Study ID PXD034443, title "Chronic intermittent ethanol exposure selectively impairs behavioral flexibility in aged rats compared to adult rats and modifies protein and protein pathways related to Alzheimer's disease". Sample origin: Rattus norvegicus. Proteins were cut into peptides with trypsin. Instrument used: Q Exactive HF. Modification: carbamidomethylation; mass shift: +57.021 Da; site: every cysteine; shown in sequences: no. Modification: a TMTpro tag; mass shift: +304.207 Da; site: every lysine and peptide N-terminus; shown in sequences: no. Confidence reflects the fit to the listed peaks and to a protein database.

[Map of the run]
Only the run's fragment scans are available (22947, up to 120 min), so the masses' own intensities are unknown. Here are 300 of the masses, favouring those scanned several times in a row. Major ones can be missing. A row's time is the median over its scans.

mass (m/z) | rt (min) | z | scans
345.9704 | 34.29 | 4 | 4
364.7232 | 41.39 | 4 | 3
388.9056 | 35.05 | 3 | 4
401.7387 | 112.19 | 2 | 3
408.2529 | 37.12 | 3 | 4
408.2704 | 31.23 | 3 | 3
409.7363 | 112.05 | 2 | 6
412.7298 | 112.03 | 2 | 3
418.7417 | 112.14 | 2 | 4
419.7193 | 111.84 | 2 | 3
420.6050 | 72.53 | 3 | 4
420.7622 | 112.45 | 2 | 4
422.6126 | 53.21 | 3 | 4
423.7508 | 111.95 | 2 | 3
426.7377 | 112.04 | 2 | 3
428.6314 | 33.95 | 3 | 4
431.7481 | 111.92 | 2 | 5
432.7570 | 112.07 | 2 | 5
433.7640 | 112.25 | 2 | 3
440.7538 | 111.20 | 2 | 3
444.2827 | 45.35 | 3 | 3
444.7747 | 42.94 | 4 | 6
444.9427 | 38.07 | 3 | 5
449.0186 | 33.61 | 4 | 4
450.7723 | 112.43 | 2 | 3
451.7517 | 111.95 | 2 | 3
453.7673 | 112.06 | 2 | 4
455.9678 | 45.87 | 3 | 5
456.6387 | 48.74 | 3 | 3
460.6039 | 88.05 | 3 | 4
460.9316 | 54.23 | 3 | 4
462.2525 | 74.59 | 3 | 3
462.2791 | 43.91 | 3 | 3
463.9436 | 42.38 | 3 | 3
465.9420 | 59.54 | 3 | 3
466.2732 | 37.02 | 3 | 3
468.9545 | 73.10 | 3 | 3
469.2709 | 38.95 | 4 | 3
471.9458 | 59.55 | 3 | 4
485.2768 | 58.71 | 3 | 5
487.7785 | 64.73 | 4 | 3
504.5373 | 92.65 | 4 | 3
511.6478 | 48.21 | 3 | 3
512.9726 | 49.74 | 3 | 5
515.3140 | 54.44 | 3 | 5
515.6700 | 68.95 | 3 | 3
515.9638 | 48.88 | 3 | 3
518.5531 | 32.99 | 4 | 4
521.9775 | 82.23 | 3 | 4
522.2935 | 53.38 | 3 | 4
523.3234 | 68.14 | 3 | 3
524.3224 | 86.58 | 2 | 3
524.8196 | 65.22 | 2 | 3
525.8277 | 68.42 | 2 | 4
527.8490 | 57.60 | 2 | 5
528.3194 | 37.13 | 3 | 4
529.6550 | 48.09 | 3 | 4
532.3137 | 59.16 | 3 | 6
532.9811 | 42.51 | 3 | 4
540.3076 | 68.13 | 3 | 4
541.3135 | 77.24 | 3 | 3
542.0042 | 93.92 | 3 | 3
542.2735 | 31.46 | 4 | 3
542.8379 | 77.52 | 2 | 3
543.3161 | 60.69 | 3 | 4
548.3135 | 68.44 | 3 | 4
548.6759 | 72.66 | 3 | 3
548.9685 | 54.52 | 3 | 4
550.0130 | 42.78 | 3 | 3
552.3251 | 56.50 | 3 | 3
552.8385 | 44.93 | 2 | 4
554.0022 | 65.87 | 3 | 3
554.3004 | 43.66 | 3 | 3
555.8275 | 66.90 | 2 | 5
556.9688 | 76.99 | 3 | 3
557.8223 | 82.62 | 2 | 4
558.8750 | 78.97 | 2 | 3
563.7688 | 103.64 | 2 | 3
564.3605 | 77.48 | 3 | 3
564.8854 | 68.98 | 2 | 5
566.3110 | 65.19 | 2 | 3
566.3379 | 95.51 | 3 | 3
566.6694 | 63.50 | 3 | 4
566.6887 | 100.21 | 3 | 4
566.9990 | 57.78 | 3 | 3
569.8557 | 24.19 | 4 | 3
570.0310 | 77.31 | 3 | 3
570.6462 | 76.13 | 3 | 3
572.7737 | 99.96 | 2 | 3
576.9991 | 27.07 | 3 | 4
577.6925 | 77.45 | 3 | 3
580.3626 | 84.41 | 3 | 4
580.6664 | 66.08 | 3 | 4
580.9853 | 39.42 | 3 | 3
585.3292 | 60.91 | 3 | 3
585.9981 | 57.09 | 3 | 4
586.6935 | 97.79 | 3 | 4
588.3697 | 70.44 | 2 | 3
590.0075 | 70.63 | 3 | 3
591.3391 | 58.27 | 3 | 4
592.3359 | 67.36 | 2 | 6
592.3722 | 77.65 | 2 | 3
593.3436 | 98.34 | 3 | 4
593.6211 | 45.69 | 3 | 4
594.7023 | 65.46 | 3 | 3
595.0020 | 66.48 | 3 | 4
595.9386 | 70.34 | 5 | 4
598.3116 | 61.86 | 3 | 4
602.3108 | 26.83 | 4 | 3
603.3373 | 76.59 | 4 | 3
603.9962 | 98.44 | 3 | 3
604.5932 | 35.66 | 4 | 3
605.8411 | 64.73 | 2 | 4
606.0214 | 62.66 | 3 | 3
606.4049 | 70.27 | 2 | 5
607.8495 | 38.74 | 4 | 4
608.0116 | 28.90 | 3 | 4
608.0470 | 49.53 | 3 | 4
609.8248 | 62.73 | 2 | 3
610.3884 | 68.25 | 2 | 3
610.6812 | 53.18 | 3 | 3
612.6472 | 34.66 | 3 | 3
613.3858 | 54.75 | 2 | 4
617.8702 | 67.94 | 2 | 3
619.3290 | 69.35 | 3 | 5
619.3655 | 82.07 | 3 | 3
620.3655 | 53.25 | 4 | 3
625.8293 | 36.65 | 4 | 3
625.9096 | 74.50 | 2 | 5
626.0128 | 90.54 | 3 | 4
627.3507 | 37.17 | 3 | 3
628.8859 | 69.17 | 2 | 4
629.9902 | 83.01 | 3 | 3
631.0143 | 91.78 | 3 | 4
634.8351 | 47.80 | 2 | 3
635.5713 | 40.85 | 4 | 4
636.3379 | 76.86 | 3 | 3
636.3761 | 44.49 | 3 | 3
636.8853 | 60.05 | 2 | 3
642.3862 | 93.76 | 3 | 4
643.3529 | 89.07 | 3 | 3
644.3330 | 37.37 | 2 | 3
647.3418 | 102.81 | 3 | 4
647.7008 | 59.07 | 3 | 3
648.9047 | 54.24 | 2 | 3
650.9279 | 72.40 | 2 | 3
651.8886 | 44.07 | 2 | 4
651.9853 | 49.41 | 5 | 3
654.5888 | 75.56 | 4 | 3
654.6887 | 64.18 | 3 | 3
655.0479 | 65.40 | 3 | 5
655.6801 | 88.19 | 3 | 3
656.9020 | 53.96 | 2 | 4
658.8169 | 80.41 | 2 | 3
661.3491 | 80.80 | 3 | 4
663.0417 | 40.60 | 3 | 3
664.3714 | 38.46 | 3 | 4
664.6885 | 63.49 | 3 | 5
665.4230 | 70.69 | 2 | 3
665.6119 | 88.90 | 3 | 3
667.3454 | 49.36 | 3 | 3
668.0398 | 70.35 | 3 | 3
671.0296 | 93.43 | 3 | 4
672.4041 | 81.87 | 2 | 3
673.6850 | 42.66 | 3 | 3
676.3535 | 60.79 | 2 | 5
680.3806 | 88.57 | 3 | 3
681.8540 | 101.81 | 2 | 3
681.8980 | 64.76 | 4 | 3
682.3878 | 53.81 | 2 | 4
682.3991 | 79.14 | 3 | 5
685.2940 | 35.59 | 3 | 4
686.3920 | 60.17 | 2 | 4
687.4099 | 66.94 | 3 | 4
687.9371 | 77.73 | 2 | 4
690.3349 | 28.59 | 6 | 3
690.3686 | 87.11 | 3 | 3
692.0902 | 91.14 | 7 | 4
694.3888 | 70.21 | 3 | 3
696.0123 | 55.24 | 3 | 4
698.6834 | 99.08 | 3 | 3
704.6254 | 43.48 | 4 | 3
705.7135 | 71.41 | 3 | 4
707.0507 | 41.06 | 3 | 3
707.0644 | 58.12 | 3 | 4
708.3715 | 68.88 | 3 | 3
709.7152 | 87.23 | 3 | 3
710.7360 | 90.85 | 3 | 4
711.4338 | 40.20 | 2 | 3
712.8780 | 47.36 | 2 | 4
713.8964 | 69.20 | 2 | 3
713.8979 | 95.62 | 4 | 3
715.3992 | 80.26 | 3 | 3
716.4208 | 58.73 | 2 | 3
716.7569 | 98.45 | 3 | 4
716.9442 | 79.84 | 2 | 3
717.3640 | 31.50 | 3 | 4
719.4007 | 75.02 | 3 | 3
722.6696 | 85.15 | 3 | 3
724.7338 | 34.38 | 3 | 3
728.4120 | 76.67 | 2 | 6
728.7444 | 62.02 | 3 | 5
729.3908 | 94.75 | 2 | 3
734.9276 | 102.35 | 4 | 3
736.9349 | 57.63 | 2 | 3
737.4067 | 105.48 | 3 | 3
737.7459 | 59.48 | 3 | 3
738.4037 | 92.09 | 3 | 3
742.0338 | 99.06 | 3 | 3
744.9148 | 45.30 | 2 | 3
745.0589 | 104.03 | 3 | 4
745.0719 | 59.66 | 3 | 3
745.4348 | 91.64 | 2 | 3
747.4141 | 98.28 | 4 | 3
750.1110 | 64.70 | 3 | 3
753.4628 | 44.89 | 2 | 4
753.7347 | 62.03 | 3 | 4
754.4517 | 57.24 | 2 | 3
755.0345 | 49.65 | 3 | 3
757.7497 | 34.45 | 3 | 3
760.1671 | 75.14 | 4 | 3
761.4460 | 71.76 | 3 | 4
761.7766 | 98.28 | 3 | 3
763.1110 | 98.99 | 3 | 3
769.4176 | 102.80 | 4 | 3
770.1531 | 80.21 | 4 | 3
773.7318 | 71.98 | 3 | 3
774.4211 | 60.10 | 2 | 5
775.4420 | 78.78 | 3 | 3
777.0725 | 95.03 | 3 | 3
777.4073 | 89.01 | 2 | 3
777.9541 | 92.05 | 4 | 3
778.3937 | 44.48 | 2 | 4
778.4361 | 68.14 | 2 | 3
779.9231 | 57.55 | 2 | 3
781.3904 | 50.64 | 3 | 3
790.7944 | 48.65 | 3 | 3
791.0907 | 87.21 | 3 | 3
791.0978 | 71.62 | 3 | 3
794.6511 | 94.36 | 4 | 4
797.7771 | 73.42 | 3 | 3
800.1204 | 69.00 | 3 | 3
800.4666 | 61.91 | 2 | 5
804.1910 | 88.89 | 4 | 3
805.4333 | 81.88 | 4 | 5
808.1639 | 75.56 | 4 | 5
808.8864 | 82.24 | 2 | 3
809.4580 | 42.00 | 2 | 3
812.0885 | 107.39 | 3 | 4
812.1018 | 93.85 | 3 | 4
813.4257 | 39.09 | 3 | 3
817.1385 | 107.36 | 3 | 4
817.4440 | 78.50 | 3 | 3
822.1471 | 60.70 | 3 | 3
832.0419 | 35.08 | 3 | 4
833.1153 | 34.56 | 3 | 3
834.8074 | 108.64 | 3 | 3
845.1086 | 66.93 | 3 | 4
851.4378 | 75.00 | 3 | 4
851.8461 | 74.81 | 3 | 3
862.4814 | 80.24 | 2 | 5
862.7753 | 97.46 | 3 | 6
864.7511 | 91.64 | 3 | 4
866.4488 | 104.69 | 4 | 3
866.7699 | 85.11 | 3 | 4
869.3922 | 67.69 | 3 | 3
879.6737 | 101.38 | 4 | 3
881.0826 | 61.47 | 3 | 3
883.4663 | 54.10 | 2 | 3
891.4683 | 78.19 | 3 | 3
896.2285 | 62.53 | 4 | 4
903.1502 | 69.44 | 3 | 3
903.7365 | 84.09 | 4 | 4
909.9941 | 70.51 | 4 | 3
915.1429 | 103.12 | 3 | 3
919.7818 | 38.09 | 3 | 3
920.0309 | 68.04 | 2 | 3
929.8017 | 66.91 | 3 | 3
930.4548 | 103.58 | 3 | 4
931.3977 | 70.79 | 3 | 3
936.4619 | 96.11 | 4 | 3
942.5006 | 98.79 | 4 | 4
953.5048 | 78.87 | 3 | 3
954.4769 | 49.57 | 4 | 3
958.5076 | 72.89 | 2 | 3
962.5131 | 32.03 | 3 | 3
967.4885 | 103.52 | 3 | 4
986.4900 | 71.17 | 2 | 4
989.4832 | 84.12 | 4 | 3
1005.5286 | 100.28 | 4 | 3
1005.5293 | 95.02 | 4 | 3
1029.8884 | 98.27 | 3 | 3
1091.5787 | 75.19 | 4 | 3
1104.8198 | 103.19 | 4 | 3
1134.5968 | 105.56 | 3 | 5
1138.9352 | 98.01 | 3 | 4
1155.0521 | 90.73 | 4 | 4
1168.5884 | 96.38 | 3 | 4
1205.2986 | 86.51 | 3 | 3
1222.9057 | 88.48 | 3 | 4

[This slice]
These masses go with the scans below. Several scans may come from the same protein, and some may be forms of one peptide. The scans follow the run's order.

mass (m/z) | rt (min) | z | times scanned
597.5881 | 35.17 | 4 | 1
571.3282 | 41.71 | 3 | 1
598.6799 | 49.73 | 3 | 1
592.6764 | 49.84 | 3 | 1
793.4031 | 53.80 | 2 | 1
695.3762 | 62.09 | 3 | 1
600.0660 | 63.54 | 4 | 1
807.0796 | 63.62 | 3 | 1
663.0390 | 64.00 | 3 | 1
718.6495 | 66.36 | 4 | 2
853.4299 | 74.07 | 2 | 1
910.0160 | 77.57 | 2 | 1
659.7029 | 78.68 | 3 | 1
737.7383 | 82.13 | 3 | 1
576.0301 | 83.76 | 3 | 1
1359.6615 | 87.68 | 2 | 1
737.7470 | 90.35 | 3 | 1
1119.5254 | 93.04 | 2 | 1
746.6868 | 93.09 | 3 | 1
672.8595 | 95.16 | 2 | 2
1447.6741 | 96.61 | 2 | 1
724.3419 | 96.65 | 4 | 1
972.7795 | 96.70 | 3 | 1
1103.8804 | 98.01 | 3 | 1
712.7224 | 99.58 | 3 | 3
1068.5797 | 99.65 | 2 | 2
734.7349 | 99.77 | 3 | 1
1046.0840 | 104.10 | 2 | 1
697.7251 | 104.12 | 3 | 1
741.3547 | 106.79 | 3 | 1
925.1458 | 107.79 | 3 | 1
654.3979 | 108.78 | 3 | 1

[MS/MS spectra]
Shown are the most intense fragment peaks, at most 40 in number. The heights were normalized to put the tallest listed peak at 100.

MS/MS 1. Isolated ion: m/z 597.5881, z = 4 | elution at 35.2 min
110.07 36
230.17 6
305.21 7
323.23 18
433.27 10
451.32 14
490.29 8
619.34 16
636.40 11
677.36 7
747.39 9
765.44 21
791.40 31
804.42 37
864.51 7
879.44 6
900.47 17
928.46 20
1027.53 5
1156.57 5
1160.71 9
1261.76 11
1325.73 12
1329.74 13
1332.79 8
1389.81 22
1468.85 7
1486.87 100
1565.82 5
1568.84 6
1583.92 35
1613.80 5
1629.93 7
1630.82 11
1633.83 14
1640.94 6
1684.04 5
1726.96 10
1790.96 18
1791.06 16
Interpretation: QGEQGPPGATGNIATRPK - 99%
Peaks accounted for:
- y12+, 1486.87
- b5+, 804.42
- y13+, 1583.92
- y11+, 1389.81
- b3+, 619.34
- y1+, 451.32
- y9+, 1261.76
- b1+, 433.27
- b4+, 747.39
- y8+, 1160.71
- y10+, 1332.79
- b2+, 490.29
- cleaved tag, 305.21
- y12-H2O+, 1468.85
- y14+, 1640.94

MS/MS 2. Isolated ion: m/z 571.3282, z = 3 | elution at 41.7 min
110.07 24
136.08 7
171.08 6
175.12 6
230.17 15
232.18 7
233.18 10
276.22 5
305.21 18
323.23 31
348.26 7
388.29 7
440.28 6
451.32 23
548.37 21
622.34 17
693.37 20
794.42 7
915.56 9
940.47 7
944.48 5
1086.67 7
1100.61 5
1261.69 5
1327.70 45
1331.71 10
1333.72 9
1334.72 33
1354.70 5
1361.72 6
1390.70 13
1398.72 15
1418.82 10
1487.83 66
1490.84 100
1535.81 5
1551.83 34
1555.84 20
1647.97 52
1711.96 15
Interpretation: none found

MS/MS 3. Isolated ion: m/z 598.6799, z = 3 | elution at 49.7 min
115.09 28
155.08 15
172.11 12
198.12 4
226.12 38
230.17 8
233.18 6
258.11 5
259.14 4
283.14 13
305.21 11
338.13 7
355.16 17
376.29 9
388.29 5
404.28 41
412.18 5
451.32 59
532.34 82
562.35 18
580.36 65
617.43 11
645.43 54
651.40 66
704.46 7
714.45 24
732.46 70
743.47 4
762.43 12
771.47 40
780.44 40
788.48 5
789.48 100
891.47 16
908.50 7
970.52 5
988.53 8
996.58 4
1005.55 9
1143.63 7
Interpretation: VQLSGPQEAEK - 99%
Peaks accounted for:
- b5+, 789.48
- b2+, 532.34
- b4+, 732.46
- y3+, 651.40
- y2+, 580.36
- y1+, 451.32
- b3+, 645.43
- b1+, 404.28
- y4+, 780.44
- b5-H2O+, 771.47
- PQ internal, 226.12
- b4-H2O+, 714.45
- y2-H2O+, 562.35
- PQE internal, 355.16
- y5-NH3+, 891.47
- GP internal, 155.08
- GPQ internal, 283.14
- y4-H2O+, 762.43
- cleaved tag, 305.21
- a3+, 617.43
- a1+, 376.29
- y6+, 1005.55
- y6-NH3+, 988.53
- a4+, 704.46
- y5+, 908.50
- b8+, 1143.63
- QE internal, 258.11
- GPQE internal, 412.18
- PQ-CO internal, 198.12
- b7-H2O+, 996.58

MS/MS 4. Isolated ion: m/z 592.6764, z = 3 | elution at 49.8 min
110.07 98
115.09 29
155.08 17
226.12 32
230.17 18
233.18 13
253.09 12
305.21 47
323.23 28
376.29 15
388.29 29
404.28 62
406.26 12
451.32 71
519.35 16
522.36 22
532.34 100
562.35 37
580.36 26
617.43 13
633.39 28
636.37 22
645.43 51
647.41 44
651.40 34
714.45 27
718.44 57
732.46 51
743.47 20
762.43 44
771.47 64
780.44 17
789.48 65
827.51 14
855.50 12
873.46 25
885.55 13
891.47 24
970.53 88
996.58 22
Interpretation: no reliable match

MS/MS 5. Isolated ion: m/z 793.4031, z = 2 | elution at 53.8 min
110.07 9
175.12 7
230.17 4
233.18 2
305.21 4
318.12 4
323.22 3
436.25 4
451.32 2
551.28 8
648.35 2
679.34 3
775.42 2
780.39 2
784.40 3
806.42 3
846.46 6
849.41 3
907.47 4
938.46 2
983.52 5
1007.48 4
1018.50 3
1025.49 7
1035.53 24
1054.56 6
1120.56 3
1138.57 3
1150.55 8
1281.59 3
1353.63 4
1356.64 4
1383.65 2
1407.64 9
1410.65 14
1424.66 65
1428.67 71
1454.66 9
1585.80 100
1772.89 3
Interpretation: MDQTSASILCR - 99%
Peaks accounted for:
- precursor+, 1585.80
- y9+, 1035.53
- b2+, 551.28
- y10+, 1150.55
- y1+, 175.12
- b7+, 1025.49
- b7-H2O+, 1007.48
- cleaved tag, 305.21
- b1+, 436.25
- y2-NH3+, 318.12
- y8+, 907.47
- b8-H2O+, 1120.56
- y7+, 806.42
- y9-NH3+, 1018.50
- precursor-H2O++, 784.40
- b3+, 679.34
- b8+, 1138.57
- b5-H2O+, 849.41
- b4+, 780.39
- y5+, 648.35
- b6+, 938.46

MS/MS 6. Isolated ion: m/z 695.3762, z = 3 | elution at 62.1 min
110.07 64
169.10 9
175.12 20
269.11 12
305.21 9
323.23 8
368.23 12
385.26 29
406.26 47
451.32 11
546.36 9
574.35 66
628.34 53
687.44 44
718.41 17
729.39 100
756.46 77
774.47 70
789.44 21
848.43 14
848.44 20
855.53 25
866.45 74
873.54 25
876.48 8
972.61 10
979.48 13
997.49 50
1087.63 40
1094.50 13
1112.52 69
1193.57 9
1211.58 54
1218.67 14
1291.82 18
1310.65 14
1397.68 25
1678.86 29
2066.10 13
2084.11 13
Interpretation: TPALSVVDMHTGGEPLR - 99%
Peaks accounted for:
- y7+, 729.39
- b5-H2O+, 756.46
- y8+, 866.45
- b5+, 774.47
- y10+, 1112.52
- b3+, 574.35
- immonium H, 110.07
- y11+, 1211.58
- y6+, 628.34
- y9+, 997.49
- b1+, 406.26
- b4+, 687.44
- b8+, 1087.63
- y3+, 385.26
- y16+, 1678.86
- b6-H2O+, 855.53
- b6+, 873.54
- y13+, 1397.68
- y1+, 175.12
- y8-H2O+, 848.44
- y12+, 1310.65
- b9+, 1218.67
- precursor+, 2084.11
- y10-H2O+, 1094.50
- y9-H2O+, 979.48
- MH internal, 269.11
- y3-NH3+, 368.23
- b7+, 972.61
- y11-H2O+, 1193.57
- a3+, 546.36
- cleaved tag, 305.21
- PA internal, 169.10

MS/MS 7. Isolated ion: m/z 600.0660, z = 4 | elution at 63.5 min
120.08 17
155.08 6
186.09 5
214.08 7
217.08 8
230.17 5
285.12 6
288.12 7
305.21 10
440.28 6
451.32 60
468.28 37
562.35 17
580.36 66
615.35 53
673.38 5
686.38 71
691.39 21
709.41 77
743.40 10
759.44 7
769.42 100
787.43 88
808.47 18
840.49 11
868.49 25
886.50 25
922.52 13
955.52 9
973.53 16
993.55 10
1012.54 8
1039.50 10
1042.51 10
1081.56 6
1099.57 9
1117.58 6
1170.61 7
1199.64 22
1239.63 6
Interpretation: YFATVSGSASEANVEEK - 99%
Peaks accounted for:
- b4-H2O+, 769.42
- b4+, 787.43
- y3+, 709.41
- b3+, 686.38
- y2+, 580.36
- y1+, 451.32
- b2+, 615.35
- b1+, 468.28
- b5+, 886.50
- b5-H2O+, 868.49
- y3-H2O+, 691.39
- y4+, 808.47
- immonium F, 120.08
- y2-H2O+, 562.35
- b6+, 973.53
- y5+, 922.52
- y6+, 993.55
- cleaved tag, 305.21
- b6-H2O+, 955.52
- b8-H2O+, 1099.57
- b7-H2O+, 1012.54
- SE internal, 217.08
- b9-H2O+, 1170.61
- ASE internal, 288.12
- a4+, 759.44
- a1+, 440.28
- b8+, 1117.58
- AN internal, 186.09

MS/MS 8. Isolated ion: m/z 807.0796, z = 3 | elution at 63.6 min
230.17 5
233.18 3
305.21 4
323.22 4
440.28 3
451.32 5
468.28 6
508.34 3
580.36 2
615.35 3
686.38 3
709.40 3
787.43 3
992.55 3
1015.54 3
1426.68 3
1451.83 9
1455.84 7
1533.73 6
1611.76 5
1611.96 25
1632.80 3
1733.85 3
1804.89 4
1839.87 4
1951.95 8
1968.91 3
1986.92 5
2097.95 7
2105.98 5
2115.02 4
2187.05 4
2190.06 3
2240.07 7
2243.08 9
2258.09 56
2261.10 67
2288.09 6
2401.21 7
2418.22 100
Relative to scan 7, this peptide measures about 21.98 Da heavier. The peaks in common include scan 7's b1+, b2+, b3+, b4+, y1+, y2+ and y3+.
Interpretation: YFATVSGSASEANVEEK, carrying a sodium ion in place of a proton (+21.982 Da) at an undetermined site - 90%
Peaks accounted for:
- y16+, 1951.95
- y12+, 1533.73
- b1+, 468.28
- y1+, 451.32
- b13+, 1611.76
- cleaved tag, 305.21
- y15+, 1804.89
- b15+, 1839.87
- y14+, 1733.85
- b16+, 1968.91
- b3+, 686.38
- b2+, 615.35
- b11+, 1426.68
- b4+, 787.43
- y13+, 1632.80
- y3+, 709.40
- a1+, 440.28
- y2+, 580.36

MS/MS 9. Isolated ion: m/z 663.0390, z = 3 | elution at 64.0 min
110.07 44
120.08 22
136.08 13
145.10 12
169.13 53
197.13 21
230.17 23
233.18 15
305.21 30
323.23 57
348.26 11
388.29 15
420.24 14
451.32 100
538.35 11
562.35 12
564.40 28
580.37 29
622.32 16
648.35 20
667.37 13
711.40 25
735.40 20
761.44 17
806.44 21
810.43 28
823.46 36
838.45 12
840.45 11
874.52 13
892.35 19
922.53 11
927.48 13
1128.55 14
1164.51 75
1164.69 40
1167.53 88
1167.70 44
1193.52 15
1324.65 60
Interpretation: FQSVGVQVEEEK - 99%
Peaks accounted for:
- y1+, 451.32
- b5+, 823.46
- cleaved tag, 305.21
- y2+, 580.37
- immonium F, 120.08
- b5-NH3+, 806.44
- b3+, 667.37
- y4+, 838.45
- y2-H2O+, 562.35
- b6+, 922.53

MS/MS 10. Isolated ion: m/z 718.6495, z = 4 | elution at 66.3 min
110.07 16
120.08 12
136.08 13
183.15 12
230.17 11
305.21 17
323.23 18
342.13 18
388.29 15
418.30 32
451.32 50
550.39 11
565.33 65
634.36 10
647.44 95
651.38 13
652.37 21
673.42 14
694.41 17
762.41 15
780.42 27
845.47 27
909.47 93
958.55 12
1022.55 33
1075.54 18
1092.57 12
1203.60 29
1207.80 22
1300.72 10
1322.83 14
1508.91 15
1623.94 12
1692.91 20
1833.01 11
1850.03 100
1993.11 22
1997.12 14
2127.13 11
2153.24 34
Interpretation: LM(+15.99)SQELPEDWDKQPVK - 99%
Peaks accounted for:
- y10+, 1850.03
- y3+, 647.44
- b5+, 909.47
- b2+, 565.33
- y1+, 451.32
- b6+, 1022.55
- b1+, 418.30
- b4+, 780.42
- b5-CH4SO+, 845.47
- y5+, 1207.80
- b3+, 652.37
- PED internal, 342.13
- PEDWDK internal, 1075.54
- cleaved tag, 305.21
- y7+, 1508.91
- b4-H2O+, 762.41
- y6+, 1322.83
- y8+, 1623.94
- b6-CH4SO+, 958.55
- y10-NH3+, 1833.01
- y2+, 550.39
- b3-H2O+, 634.36

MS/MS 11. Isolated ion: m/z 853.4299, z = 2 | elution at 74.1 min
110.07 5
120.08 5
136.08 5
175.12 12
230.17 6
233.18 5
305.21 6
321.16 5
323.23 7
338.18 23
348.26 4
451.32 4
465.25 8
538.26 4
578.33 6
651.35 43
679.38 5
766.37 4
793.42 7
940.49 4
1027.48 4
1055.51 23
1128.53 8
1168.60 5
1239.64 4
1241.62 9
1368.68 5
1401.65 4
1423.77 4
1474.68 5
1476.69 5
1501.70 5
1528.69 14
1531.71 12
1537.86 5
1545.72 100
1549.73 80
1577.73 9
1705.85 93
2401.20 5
Interpretation: CLTNFDLAEYR - 99%
Peaks accounted for:
- precursor+, 1705.85
- y5+, 651.35
- b6+, 1055.51
- y2+, 338.18
- y1+, 175.12
- y10+, 1241.62
- b1+, 465.25
- y9+, 1128.53
- b4+, 793.42
- b2+, 578.33
- cleaved tag, 305.21
- immonium F, 120.08
- immonium Y, 136.08
- b3+, 679.38
- y2-NH3+, 321.16
- b7+, 1168.60
- b9+, 1368.68
- y8+, 1027.48
- b5+, 940.49
- b8+, 1239.64
- y6+, 766.37
- y4+, 538.26

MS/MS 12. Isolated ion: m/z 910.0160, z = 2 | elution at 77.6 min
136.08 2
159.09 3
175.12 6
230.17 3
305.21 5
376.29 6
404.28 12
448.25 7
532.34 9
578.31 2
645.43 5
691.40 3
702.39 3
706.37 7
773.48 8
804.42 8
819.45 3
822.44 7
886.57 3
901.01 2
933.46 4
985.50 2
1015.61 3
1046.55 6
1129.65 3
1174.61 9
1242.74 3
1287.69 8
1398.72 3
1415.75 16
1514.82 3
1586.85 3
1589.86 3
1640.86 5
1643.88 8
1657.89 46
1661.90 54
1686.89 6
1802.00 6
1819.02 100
Interpretation: VQIQLENLESSVR - 99%
Peaks accounted for:
- precursor+, 1819.02
- y12+, 1415.75
- b1+, 404.28
- b2+, 532.34
- y10+, 1174.61
- y7+, 804.42
- y11+, 1287.69
- b4+, 773.48
- y4+, 448.25
- y9+, 1046.55
- y1+, 175.12
- a1+, 376.29
- b3+, 645.43
- cleaved tag, 305.21
- y8+, 933.46
- b8+, 1242.74
- b6+, 1015.61
- y12-NH3+, 1398.72
- b5+, 886.57
- b7+, 1129.65
- precursor-H2O++, 901.01

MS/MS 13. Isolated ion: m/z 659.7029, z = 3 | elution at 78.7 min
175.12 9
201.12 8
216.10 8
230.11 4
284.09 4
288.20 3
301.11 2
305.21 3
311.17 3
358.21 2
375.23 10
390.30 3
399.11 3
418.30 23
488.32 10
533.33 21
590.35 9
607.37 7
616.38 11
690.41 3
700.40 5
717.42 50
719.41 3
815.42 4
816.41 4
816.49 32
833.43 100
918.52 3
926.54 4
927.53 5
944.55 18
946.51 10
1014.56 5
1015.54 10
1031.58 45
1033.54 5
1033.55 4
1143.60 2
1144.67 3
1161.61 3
Interpretation: IDGQDISQVTQISLR - 99%
Peaks accounted for:
- b5+, 833.43
- y6+, 717.42
- y9+, 1031.58
- y7+, 816.49
- b1+, 418.30
- b2+, 533.33
- y8+, 944.55
- y5+, 616.38
- b6+, 946.51
- b7-H2O+, 1015.54
- y3+, 375.23
- y4+, 488.32
- y1+, 175.12
- b3+, 590.35
- IS internal, 201.12
- SQ internal, 216.10
- y8-NH3+, 927.53
- y9-NH3+, 1014.56
- b4-H2O+, 700.40
- y8-H2O+, 926.54
- TQ internal, 230.11
- b5-NH3+, 816.41
- b5-H2O+, 815.42
- b7+, 1033.55
- a1+, 390.30
- cleaved tag, 305.21
- b8+, 1161.61
- a6+, 918.52
- y2+, 288.20
- y10+, 1144.67
- DGQ internal, 301.11
- y3-NH3+, 358.21
- b8-H2O+, 1143.60

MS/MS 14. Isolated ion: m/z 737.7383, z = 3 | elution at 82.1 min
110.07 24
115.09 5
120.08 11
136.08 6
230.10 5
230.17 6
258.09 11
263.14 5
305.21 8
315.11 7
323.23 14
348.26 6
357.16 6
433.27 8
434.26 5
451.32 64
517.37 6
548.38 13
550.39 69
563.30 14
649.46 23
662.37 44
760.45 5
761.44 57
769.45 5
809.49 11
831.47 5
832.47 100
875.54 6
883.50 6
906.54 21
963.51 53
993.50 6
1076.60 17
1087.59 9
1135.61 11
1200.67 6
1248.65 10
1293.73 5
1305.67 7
Interpretation: EEVVAMIGDGPCVVK - 99%
Peaks accounted for:
- b5+, 832.47
- y2+, 550.39
- y1+, 451.32
- b4+, 761.44
- b6+, 963.51
- b3+, 662.37
- y3+, 649.46
- y5+, 906.54
- b7+, 1076.60
- b2+, 563.30
- y4+, 809.49
- y8+, 1135.61
- PC internal, 258.09
- b9+, 1248.65
- cleaved tag, 305.21
- GPC internal, 315.11
- b10+, 1305.67
- PCV internal, 357.16
- b1+, 434.26
- PC-CO internal, 230.10

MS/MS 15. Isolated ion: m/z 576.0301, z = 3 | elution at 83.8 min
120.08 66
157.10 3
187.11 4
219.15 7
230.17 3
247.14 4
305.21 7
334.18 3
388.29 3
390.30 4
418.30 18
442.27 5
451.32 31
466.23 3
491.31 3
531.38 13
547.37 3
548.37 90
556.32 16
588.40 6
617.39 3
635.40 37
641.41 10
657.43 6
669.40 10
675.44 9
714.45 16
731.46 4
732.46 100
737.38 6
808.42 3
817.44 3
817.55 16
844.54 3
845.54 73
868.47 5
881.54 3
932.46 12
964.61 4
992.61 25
Interpretation: IIGSGIFVSPK - 99%
Peaks accounted for:
- b5+, 732.46
- y2+, 548.37
- b6+, 845.54
- immonium F, 120.08
- y3+, 635.40
- y1+, 451.32
- b7+, 992.61
- b1+, 418.30
- b5-H2O+, 714.45
- a6+, 817.55
- b2+, 531.38
- b4+, 675.44
- FV-CO internal, 219.15
- cleaved tag, 305.21
- b4-H2O+, 657.43
- b3+, 588.40
- a7+, 964.61
- a1+, 390.30
- VS internal, 187.11
- FV internal, 247.14
- y3-H2O+, 617.39
- y5+, 881.54
- FVS internal, 334.18

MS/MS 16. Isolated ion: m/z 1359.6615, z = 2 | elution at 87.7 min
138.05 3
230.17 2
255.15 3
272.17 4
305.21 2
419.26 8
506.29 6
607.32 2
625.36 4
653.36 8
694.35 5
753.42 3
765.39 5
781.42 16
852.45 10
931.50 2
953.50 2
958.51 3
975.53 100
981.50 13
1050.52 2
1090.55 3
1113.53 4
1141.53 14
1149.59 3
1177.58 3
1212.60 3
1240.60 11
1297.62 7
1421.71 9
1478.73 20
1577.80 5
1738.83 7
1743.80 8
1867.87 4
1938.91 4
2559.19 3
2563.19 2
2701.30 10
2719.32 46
Interpretation: NSFQAECVGPFSDPLASSTFPR - 99%
Peaks accounted for:
- y9+, 975.53
- y14+, 1478.73
- b4+, 781.42
- b7+, 1141.53
- b6+, 981.50
- b8+, 1240.60
- b5+, 852.45
- y13+, 1421.71
- b13+, 1743.80
- b3+, 653.36
- b1+, 419.26
- b9+, 1297.62
- b2+, 506.29
- y6+, 694.35
- y15+, 1577.80
- y7+, 765.39
- a7+, 1113.53
- y2+, 272.17
- a3+, 625.36
- a4+, 753.42
- y11+, 1177.58
- a8+, 1212.60
- y10+, 1090.55
- y2-NH3+, 255.15
- y5+, 607.32
- cleaved tag, 305.21
- a6+, 953.50

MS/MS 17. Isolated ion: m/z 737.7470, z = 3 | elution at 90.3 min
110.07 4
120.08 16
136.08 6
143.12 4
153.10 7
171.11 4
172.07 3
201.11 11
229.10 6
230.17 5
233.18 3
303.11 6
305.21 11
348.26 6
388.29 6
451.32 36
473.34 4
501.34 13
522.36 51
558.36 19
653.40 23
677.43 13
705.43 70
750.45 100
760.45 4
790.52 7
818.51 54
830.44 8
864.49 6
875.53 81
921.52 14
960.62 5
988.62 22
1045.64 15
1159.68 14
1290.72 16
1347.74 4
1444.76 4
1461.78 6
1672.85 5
Interpretation: PVGFIGLGNMGNPMAK - 99%
Peaks accounted for:
- y4+, 750.45
- b6+, 875.53
- b4+, 705.43
- b5+, 818.51
- y2+, 522.36
- y1+, 451.32
- y3+, 653.40
- b7+, 988.62
- b3+, 558.36
- b10+, 1290.72
- immonium F, 120.08
- b8+, 1045.64
- b9+, 1159.68
- y6+, 921.52
- b2+, 501.34
- a4+, 677.43
- cleaved tag, 305.21
- PM-CO internal, 201.11
- a5+, 790.52
- PM internal, 229.10
- y5+, 864.49
- b12+, 1461.78
- GNM internal, 303.11
- b14-NH3+, 1672.85
- a7+, 960.62
- IG-CO internal, 143.12
- IG internal, 171.11
- b11+, 1347.74
- a2+, 473.34
- b12-NH3+, 1444.76
- GN internal, 172.07

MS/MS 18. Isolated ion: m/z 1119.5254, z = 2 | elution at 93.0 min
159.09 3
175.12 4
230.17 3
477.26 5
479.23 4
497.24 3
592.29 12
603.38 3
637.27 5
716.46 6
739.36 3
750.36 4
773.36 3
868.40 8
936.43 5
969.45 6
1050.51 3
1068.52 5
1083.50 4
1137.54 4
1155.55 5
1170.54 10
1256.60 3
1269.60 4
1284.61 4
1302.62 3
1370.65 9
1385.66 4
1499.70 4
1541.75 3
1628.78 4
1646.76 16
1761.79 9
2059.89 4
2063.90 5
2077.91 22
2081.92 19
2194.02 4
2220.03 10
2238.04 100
Interpretation: GDDFETVSFWLSNTCR - 99%
Peaks accounted for:
- precursor+, 2238.04
- y13+, 1646.76
- b3+, 592.29
- y9+, 1170.54
- y11+, 1370.65
- y14+, 1761.79
- b5+, 868.40
- b6+, 969.45
- b2+, 477.26
- y7+, 936.43
- b7+, 1068.52
- b8+, 1155.55
- y5+, 637.27
- y10+, 1269.60
- y1+, 175.12
- b9-H2O+, 1284.61
- y6+, 750.36
- y8+, 1083.50
- y12+, 1499.70
- b8-H2O+, 1137.54
- b7-H2O+, 1050.51
- b4+, 739.36
- b9+, 1302.62
- immonium W, 159.09

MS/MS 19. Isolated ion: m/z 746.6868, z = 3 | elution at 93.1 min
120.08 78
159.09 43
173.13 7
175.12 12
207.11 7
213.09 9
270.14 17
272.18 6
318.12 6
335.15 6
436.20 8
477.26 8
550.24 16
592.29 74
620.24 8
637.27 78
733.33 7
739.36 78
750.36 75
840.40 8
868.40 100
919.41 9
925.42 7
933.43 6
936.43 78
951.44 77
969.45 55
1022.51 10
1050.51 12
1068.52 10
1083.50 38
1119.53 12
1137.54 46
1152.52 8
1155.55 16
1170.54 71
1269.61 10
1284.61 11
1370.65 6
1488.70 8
The same neutral mass as scan 18, in a different charge state and at about the same time. Recurring here: that scan's y1+, y5+, y6+, y7+, y8+, y9+, y10+ and y11+.
Interpretation: GDDFETVSFWLSNTCR - 99%
Peaks accounted for:
- b5+, 868.40
- immonium F, 120.08
- y5+, 637.27
- y7+, 936.43
- b4+, 739.36
- b6-H2O+, 951.44
- y6+, 750.36
- b3+, 592.29
- y9+, 1170.54
- b6+, 969.45
- b8-H2O+, 1137.54
- immonium W, 159.09
- y8+, 1083.50
- b8+, 1155.55
- y4+, 550.24
- precursor++, 1119.53
- y1+, 175.12
- b7-H2O+, 1050.51
- b9-H2O+, 1284.61
- y10+, 1269.61
- b7+, 1068.52
- y7-NH3+, 919.41
- y9-H2O+, 1152.52
- a5+, 840.40
- b2+, 477.26
- b10+, 1488.70
- y5-NH3+, 620.24
- y3+, 436.20
- y6-NH3+, 733.33
- y2-NH3+, 318.12
- y11+, 1370.65
- y2+, 335.15

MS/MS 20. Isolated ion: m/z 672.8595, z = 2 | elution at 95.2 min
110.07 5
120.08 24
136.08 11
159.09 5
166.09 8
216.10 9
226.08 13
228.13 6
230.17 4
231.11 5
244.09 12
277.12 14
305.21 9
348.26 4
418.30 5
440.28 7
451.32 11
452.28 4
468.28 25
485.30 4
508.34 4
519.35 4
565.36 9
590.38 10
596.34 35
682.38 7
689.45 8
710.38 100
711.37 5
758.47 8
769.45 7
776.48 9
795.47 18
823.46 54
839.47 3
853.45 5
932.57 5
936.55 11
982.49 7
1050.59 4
Interpretation: YQNLLNEF - 99%
Peaks accounted for:
- b3+, 710.38
- b4+, 823.46
- b2+, 596.34
- b1+, 468.28
- immonium F, 120.08
- a4+, 795.47
- y2-H2O+, 277.12
- NE-H2O internal, 226.08
- NE internal, 244.09
- immonium Y, 136.08
- b5+, 936.55
- NE-CO internal, 216.10
- cleaved tag, 305.21
- y1+, 166.09
- a1+, 440.28
- a3+, 682.38
- NL internal, 228.13
- b6+, 1050.59

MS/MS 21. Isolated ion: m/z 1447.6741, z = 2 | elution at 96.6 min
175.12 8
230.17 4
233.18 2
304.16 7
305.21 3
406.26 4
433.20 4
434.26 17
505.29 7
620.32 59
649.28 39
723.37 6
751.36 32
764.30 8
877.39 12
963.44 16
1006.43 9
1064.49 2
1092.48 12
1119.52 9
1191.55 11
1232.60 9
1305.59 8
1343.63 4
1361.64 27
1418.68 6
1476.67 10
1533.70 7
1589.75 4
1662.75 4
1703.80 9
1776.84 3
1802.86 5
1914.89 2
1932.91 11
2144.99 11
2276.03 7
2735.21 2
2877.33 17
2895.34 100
Interpretation: EADMPDEVNIDELLELDSEEER - 99%
Peaks accounted for:
- b3+, 620.32
- y5+, 649.28
- b4+, 751.36
- y11+, 1361.64
- b1+, 434.26
- b6+, 963.44
- b7+, 1092.48
- y7+, 877.39
- b8+, 1191.55
- y12+, 1476.67
- y8+, 1006.43
- y14+, 1703.80
- y10+, 1232.60
- y9+, 1119.52
- b9+, 1305.59
- y1+, 175.12
- y6+, 764.30
- y2+, 304.16
- b11+, 1533.70
- b2+, 505.29
- b10+, 1418.68
- a4+, 723.37
- y15+, 1802.86
- y13+, 1589.75
- b12+, 1662.75
- y3+, 433.20
- a1+, 406.26
- y11-H2O+, 1343.63
- cleaved tag, 305.21
- y16-NH3+, 1914.89
- a7+, 1064.49

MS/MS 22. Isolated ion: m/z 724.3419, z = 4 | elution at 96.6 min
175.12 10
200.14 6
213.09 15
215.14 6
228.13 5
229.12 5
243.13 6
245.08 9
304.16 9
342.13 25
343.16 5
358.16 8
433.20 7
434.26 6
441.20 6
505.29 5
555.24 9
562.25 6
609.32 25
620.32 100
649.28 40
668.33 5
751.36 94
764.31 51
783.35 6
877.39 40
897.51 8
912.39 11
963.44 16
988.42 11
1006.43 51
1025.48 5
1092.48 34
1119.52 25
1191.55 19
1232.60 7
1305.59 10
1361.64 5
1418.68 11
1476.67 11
Same neutral mass as scan 21, at another charge and at about the same time. Shared peaks include scan 21's y5+, y6+, y7+, y8+, y9+, y10+, y11+ and y12+.
Interpretation: EADMPDEVNIDELLELDSEEER - 99%
Peaks accounted for:
- b3+, 620.32
- b4+, 751.36
- y6+, 764.31
- y8+, 1006.43
- y7+, 877.39
- y5+, 649.28
- b7+, 1092.48
- y9+, 1119.52
- PDE internal, 342.13
- b8+, 1191.55
- b6+, 963.44
- PD internal, 213.09
- y12+, 1476.67
- b10+, 1418.68
- y8-H2O+, 988.42
- y1+, 175.12
- b9+, 1305.59
- PDEVN internal, 555.24
- y2+, 304.16
- DE internal, 245.08
- IDE internal, 358.16
- y3+, 433.20
- y10+, 1232.60
- PDEV internal, 441.20
- b1+, 434.26
- y4+, 562.25
- NI-CO internal, 200.14
- EL internal, 243.13
- EL-CO internal, 215.14
- b2+, 505.29
- PDEVNI internal, 668.33
- NI internal, 228.13
- EVN internal, 343.16
- EV internal, 229.12
- y11+, 1361.64

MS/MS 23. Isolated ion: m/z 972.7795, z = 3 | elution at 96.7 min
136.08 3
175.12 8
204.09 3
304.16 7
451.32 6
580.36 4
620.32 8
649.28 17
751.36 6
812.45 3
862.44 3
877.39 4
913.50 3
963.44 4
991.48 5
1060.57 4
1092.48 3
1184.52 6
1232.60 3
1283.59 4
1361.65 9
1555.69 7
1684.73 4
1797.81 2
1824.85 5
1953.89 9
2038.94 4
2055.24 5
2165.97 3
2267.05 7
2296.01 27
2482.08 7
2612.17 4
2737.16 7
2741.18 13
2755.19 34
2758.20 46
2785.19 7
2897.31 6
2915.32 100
Compared with scan 22, the neutral mass is about 21.98 Da heavier. Shared peaks include scan 22's b6+, b7+, y1+, y2+, y5+, y7+, y10+ and y11+.
Interpretation: EADMPDEVNIDELLELDSEEER and a sodium ion in place of a proton (+21.982 Da), position not fixed by the fragments - 90%
Peaks accounted for:
- y5+, 649.28
- y16+, 1953.89
- y11+, 1361.65
- y1+, 175.12
- b3+, 620.32
- b11+, 1555.69
- y2+, 304.16
- b4+, 751.36
- y15+, 1824.85
- b12+, 1684.73
- y7+, 877.39
- b6+, 963.44
- y18+, 2165.97
- b7+, 1092.48
- y10+, 1232.60
- b13+, 1797.81

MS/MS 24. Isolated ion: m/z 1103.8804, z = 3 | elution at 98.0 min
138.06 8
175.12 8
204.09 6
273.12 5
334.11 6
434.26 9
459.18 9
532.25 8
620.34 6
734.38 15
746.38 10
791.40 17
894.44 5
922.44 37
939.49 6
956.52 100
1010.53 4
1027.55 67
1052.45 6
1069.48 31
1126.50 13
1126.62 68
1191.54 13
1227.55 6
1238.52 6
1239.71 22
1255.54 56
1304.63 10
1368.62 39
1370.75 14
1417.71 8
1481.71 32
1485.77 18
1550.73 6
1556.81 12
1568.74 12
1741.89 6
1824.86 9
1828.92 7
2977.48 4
Interpretation: EWNGMM(+15.99)GELLSGQADMIVAPLTINNER - 98%
Peaks accounted for:
- y8+, 956.52
- y10+, 1126.62
- y9+, 1027.55
- b8+, 1255.54
- b9+, 1368.62
- b5+, 922.44
- b10+, 1481.71
- b6+, 1069.48
- y11+, 1239.71
- y13+, 1485.77
- b4+, 791.40
- b3+, 734.38
- y12+, 1370.75
- b8-CH4SO+, 1191.54
- b7+, 1126.50
- y14+, 1556.81
- b11+, 1568.74
- y6+, 746.38
- b9-CH4SO+, 1304.63
- b14+, 1824.86
- b1+, 434.26
- y4+, 532.25
- y1+, 175.12
- b10-CH4SO+, 1417.71
- y17+, 1828.92
- b2+, 620.34
- a8+, 1227.55
- y16+, 1741.89
- M(+15.99)GE internal, 334.11
- b11-H2O+, 1550.73
- b8-NH3+, 1238.52
- y8-NH3+, 939.49
- b6-NH3+, 1052.45
- a5+, 894.44
- SGQ internal, 273.12
- y9-NH3+, 1010.53

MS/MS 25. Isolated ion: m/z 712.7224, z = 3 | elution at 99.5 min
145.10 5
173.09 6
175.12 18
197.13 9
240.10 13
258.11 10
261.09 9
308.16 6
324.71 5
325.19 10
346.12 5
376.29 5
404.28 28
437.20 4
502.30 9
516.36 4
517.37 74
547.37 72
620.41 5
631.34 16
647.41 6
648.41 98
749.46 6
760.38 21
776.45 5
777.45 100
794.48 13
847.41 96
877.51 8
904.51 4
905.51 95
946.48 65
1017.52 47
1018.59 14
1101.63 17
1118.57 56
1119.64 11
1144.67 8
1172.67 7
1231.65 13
Interpretation: VLMEQLTAVSEELDVR - 99%
Peaks accounted for:
- b4+, 777.45
- b3+, 648.41
- y7+, 847.41
- b5+, 905.51
- b2+, 517.37
- y8+, 946.48
- y10+, 1118.57
- y9+, 1017.52
- b1+, 404.28
- y6+, 760.38
- y1+, 175.12
- b7-H2O+, 1101.63
- y5+, 631.34
- b6+, 1018.59
- y11+, 1231.65
- EQ-H2O internal, 240.10
- b7+, 1119.64
- EQ internal, 258.11
- y4+, 502.30
- ME internal, 261.09
- a5+, 877.51
- b8-H2O+, 1172.67
- TA internal, 173.09
- a4+, 749.46
- a1+, 376.29
- TA-CO internal, 145.10
- a3+, 620.41
- SEE internal, 346.12

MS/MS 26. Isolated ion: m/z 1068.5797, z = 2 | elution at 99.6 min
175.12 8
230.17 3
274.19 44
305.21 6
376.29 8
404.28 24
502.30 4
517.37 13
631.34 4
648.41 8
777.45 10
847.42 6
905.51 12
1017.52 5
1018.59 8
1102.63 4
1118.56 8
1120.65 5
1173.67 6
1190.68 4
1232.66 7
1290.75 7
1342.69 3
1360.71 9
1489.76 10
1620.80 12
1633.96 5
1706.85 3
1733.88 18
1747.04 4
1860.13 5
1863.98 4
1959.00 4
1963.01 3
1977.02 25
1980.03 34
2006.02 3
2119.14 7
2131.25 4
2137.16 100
The same neutral mass as scan 25, in a different charge state and at about the same time. Shared peaks include that scan's b5+, b6+, y1+, y4+, y5+, y7+, y9+ and y10+.
Interpretation: VLMEQLTAVSEELDVR - 99%
Peaks accounted for:
- y2+, 274.19
- b1+, 404.28
- b2+, 517.37
- b5+, 905.51
- b4+, 777.45
- a1+, 376.29
- y10+, 1118.56
- b3+, 648.41
- b6+, 1018.59
- y1+, 175.12
- cleaved tag, 305.21
- y7+, 847.42
- y9+, 1017.52
- y5+, 631.34
- b8+, 1190.68
- y4+, 502.30
- y12-NH3+, 1342.69

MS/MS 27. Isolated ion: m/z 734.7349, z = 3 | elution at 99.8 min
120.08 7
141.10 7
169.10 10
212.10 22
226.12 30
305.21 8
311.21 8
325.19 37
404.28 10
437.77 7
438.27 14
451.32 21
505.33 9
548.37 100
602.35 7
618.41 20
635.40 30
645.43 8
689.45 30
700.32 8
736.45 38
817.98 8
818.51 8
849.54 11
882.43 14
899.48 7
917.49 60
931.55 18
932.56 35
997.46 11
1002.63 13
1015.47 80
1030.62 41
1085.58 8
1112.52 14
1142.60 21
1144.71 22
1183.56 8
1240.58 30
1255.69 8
Interpretation: S(+79.97)LDSLDPAGLLTSPK - 60%
Peaks accounted for:
- y2+, 548.37
- b6+, 1015.47
- b6-H3PO4+, 917.49
- y4+, 736.45
- PAG internal, 226.12
- y3+, 635.40
- b9+, 1240.58
- b9-H3PO4+, 1142.60
- y1+, 451.32
- b7+, 1112.52
- b5-H2O+, 882.43
- b6-H2O+, 997.46
- y5+, 849.54
- PA internal, 169.10
- b8-H3PO4+, 1085.58
- b3+, 700.32
- cleaved tag, 305.21
- b10-H3PO4+, 1255.69
- b8+, 1183.56
- b3-H3PO4+, 602.35
- PA-CO internal, 141.10

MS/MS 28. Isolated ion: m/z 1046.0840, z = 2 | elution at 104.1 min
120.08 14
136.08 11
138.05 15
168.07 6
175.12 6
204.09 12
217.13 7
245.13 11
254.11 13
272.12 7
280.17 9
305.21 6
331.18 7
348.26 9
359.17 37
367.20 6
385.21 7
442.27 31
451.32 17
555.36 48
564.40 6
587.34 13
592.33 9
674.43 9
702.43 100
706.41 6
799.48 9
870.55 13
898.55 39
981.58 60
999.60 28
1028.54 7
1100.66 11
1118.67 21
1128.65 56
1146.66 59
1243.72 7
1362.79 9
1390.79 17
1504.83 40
Interpretation: HIFPVTFPFNPSSLAL - 99%
Peaks accounted for:
- b3+, 702.43
- b6-H2O+, 981.58
- b7+, 1146.66
- b7-H2O+, 1128.65
- b2+, 555.36
- b10+, 1504.83
- b5+, 898.55
- PFN internal, 359.17
- b1+, 442.27
- b6+, 999.60
- a7+, 1118.67
- b9+, 1390.79
- immonium F, 120.08
- PSS-H2O internal, 254.11
- a5+, 870.55
- y6+, 587.34
- FP internal, 245.13
- b4+, 799.48
- a3+, 674.43
- a9+, 1362.79
- PSS internal, 272.12
- b8+, 1243.72
- PSSL internal, 385.21
- FP-CO internal, 217.13
- cleaved tag, 305.21

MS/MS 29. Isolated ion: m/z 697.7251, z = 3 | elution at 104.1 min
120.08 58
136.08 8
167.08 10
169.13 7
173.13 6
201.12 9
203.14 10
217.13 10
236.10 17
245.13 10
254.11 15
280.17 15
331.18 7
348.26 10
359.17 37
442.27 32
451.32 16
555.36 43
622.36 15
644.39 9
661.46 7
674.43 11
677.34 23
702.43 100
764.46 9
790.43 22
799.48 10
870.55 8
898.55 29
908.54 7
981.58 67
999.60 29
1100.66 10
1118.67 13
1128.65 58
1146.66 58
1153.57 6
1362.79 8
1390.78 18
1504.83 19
Same neutral mass as scan 28, at another charge and at about the same time. Recurring here: scan 28's b2+, b3+, b4+, b5+, b6+, b7+, b9+ and b10+.
Interpretation: HIFPVTFPFNPSSLAL - 99%
Peaks accounted for:
- b3+, 702.43
- b6-H2O+, 981.58
- immonium F, 120.08
- b7+, 1146.66
- b7-H2O+, 1128.65
- b2+, 555.36
- PFN internal, 359.17
- b1+, 442.27
- b5+, 898.55
- b6+, 999.60
- b10+, 1504.83
- b9+, 1390.78
- b8++, 622.36
- a7+, 1118.67
- a3+, 674.43
- y2+, 203.14
- b4+, 799.48
- FP-CO internal, 217.13
- FP internal, 245.13
- VT internal, 201.12
- a9+, 1362.79
- a5+, 870.55
- VT-CO internal, 173.13

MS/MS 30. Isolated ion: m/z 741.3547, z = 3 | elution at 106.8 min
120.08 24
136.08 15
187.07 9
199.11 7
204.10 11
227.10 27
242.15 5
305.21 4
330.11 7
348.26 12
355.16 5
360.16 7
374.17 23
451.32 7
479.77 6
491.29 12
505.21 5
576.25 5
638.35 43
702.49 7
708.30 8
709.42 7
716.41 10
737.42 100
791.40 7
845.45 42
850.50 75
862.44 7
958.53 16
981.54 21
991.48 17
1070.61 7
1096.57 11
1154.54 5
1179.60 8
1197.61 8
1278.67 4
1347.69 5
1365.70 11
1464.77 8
Interpretation: ADFVLMDTVSMPEFMAN - 99%
Peaks accounted for:
- b4+, 737.42
- b5+, 850.50
- b3+, 638.35
- PE internal, 227.10
- immonium F, 120.08
- PEF internal, 374.17
- b6+, 981.54
- a1+, 348.26
- b7+, 1096.57
- b10-H2O+, 1365.70
- y2+, 204.10
- y2-NH3+, 187.07
- b8-H2O+, 1179.60
- b8+, 1197.61
- y6+, 708.30
- PE-CO internal, 199.11
- a4+, 709.42
- LMD internal, 360.16
- MPEF internal, 505.21
- PEFMA internal, 576.25
- b9-H2O+, 1278.67
- cleaved tag, 305.21

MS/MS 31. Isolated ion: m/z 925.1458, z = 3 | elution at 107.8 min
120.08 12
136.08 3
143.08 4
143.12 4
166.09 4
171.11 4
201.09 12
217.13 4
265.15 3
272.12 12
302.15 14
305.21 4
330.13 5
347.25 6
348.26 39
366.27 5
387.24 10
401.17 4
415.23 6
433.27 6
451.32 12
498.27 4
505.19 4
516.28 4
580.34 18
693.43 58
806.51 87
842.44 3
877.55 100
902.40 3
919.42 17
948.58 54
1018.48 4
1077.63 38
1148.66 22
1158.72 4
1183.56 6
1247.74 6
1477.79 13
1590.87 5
Interpretation: QFLLAAEAVDDIPFGITSNSDVF - 99%
Peaks accounted for:
- b5+, 877.55
- b4+, 806.51
- b3+, 693.43
- b6+, 948.58
- b7+, 1077.63
- b8+, 1148.66
- b2+, 580.34
- PFG internal, 302.15
- b11+, 1477.79
- immonium F, 120.08
- AE internal, 201.09
- AAE internal, 272.12
- y11+, 1183.56
- b9+, 1247.74
- IPFG internal, 415.23
- b1+, 433.27
- VDD internal, 330.13
- b12+, 1590.87
- y1+, 166.09
- AVDD internal, 401.17
- AV internal, 171.11
- PFGIT internal, 516.28
- AA internal, 143.08
- AV-CO internal, 143.12
- cleaved tag, 305.21
- y2+, 265.15

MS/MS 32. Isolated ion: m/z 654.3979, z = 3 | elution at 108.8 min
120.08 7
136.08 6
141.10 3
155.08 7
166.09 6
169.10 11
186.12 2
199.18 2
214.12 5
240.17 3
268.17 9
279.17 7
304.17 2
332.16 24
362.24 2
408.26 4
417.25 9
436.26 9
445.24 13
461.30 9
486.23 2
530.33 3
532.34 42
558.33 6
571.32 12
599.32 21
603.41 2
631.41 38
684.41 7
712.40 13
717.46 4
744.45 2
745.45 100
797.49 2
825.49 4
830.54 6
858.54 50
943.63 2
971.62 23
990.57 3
Interpretation: GVAVNLIPGLPAYILF - 99%
Peaks accounted for:
- b5+, 745.45
- b6+, 858.54
- b3+, 532.34
- b4+, 631.41
- PAY internal, 332.16
- b7+, 971.62
- PGLPAY internal, 599.32
- LPAY internal, 445.24
- PA internal, 169.10
- b2+, 461.30
- IPG internal, 268.17
- PGLPA internal, 436.26
- y2+, 279.17
- PG internal, 155.08
- immonium F, 120.08
- immonium Y, 136.08
- a6+, 830.54
- y1+, 166.09
- PAYIL internal, 558.33
- VN internal, 214.12
- a5+, 717.46
- y9+, 990.57
- PA-CO internal, 141.10
- a7+, 943.63
- VN-CO internal, 186.12
- b1+, 362.24
- a4+, 603.41

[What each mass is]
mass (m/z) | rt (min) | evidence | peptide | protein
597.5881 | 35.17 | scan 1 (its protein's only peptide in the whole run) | QGEQGPPGATGNIATRPK | Mlip (rests on one peptide)
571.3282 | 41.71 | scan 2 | unassigned | -
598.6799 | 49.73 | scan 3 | VQLSGPQEAEK | Cops3
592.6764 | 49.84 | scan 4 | unassigned | -
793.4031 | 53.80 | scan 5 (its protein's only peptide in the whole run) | MDQTSASILCR | Elp5 (rests on one peptide)
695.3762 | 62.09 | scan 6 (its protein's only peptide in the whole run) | TPALSVVDMHTGGEPLR | L3hypdh (rests on one peptide)
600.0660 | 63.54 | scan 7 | YFATVSGSASEANVEEK | Myo5a
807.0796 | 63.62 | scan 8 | YFATVSGSASEANVEEK and a sodium ion in place of a proton (+21.982 Da), position not fixed by the fragments | Myo5a
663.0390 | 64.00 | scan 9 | FQSVGVQVEEEK | Dlgap1
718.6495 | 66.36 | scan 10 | LM(+15.99)SQELPEDWDKQPVK | P4hb
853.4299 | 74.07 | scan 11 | CLTNFDLAEYR | Myo5a
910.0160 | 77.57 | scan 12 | VQIQLENLESSVR | Plxnb1
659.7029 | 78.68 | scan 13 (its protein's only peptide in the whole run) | IDGQDISQVTQISLR | Abcb6 (rests on one peptide)
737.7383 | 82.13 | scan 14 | EEVVAMIGDGPCVVK | Plxnb1
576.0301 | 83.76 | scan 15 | IIGSGIFVSPK | Slc7a8
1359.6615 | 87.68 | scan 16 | NSFQAECVGPFSDPLASSTFPR | Dlgap1
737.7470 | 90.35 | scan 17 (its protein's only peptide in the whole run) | PVGFIGLGNMGNPMAK | Hibadh (rests on one peptide)
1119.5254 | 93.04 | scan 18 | GDDFETVSFWLSNTCR | Myo5a
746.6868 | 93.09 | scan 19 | GDDFETVSFWLSNTCR | Myo5a
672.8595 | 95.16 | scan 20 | YQNLLNEF | Myo5a
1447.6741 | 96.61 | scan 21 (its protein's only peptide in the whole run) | EADMPDEVNIDELLELDSEEER | Ppp1r14a (rests on one peptide)
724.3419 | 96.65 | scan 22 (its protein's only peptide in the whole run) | EADMPDEVNIDELLELDSEEER | Ppp1r14a (rests on one peptide)
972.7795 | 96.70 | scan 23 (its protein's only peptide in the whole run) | EADMPDEVNIDELLELDSEEER + a sodium ion in place of a proton (+21.982 Da) (site open) | Ppp1r14a (rests on one peptide)
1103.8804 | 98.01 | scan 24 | EWNGMM(+15.99)GELLSGQADMIVAPLTINNER | Grin1
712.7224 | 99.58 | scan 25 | VLMEQLTAVSEELDVR | Myo5a
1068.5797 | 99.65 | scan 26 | VLMEQLTAVSEELDVR | Myo5a
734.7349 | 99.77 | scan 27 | S(+79.97)LDSLDPAGLLTSPK (uncertain) | Dlgap1, if the peptide is right
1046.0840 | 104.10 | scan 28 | HIFPVTFPFNPSSLAL | Myo5a
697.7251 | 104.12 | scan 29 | HIFPVTFPFNPSSLAL | Myo5a
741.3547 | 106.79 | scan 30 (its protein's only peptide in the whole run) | ADFVLMDTVSMPEFMAN | Myo1d (rests on one peptide)
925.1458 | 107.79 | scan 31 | QFLLAAEAVDDIPFGITSNSDVF | P4hb
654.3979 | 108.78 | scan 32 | GVAVNLIPGLPAYILF | a variant or close relative of Myo5a

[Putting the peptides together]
- Scans 7, 8, 11, 18, 19, 20, 25, 26, 28, 29 and 32: 7 peptides of Unconventional myosin-Va (Myo5a, Q9QYF3) or of its close relatives.
- Scans 9 and 16: 2 peptides of Disks large-associated protein 1 (Dlgap1, P97836). These scans cover residues 51-72 and 689-700 of its 992 residues. Scan 27 may belong here too.
- Scans 10 and 31: 2 peptides of Protein disulfide-isomerase (P4hb, P04785). These scans cover residues 173-195 and 357-372 of its 509 residues.
- Scans 12 and 14: 2 peptides of Plexin-B1 (Plxnb1, D3ZDX5). These scans cover residues 1400-1414 and 1511-1523 of its 2121 residues.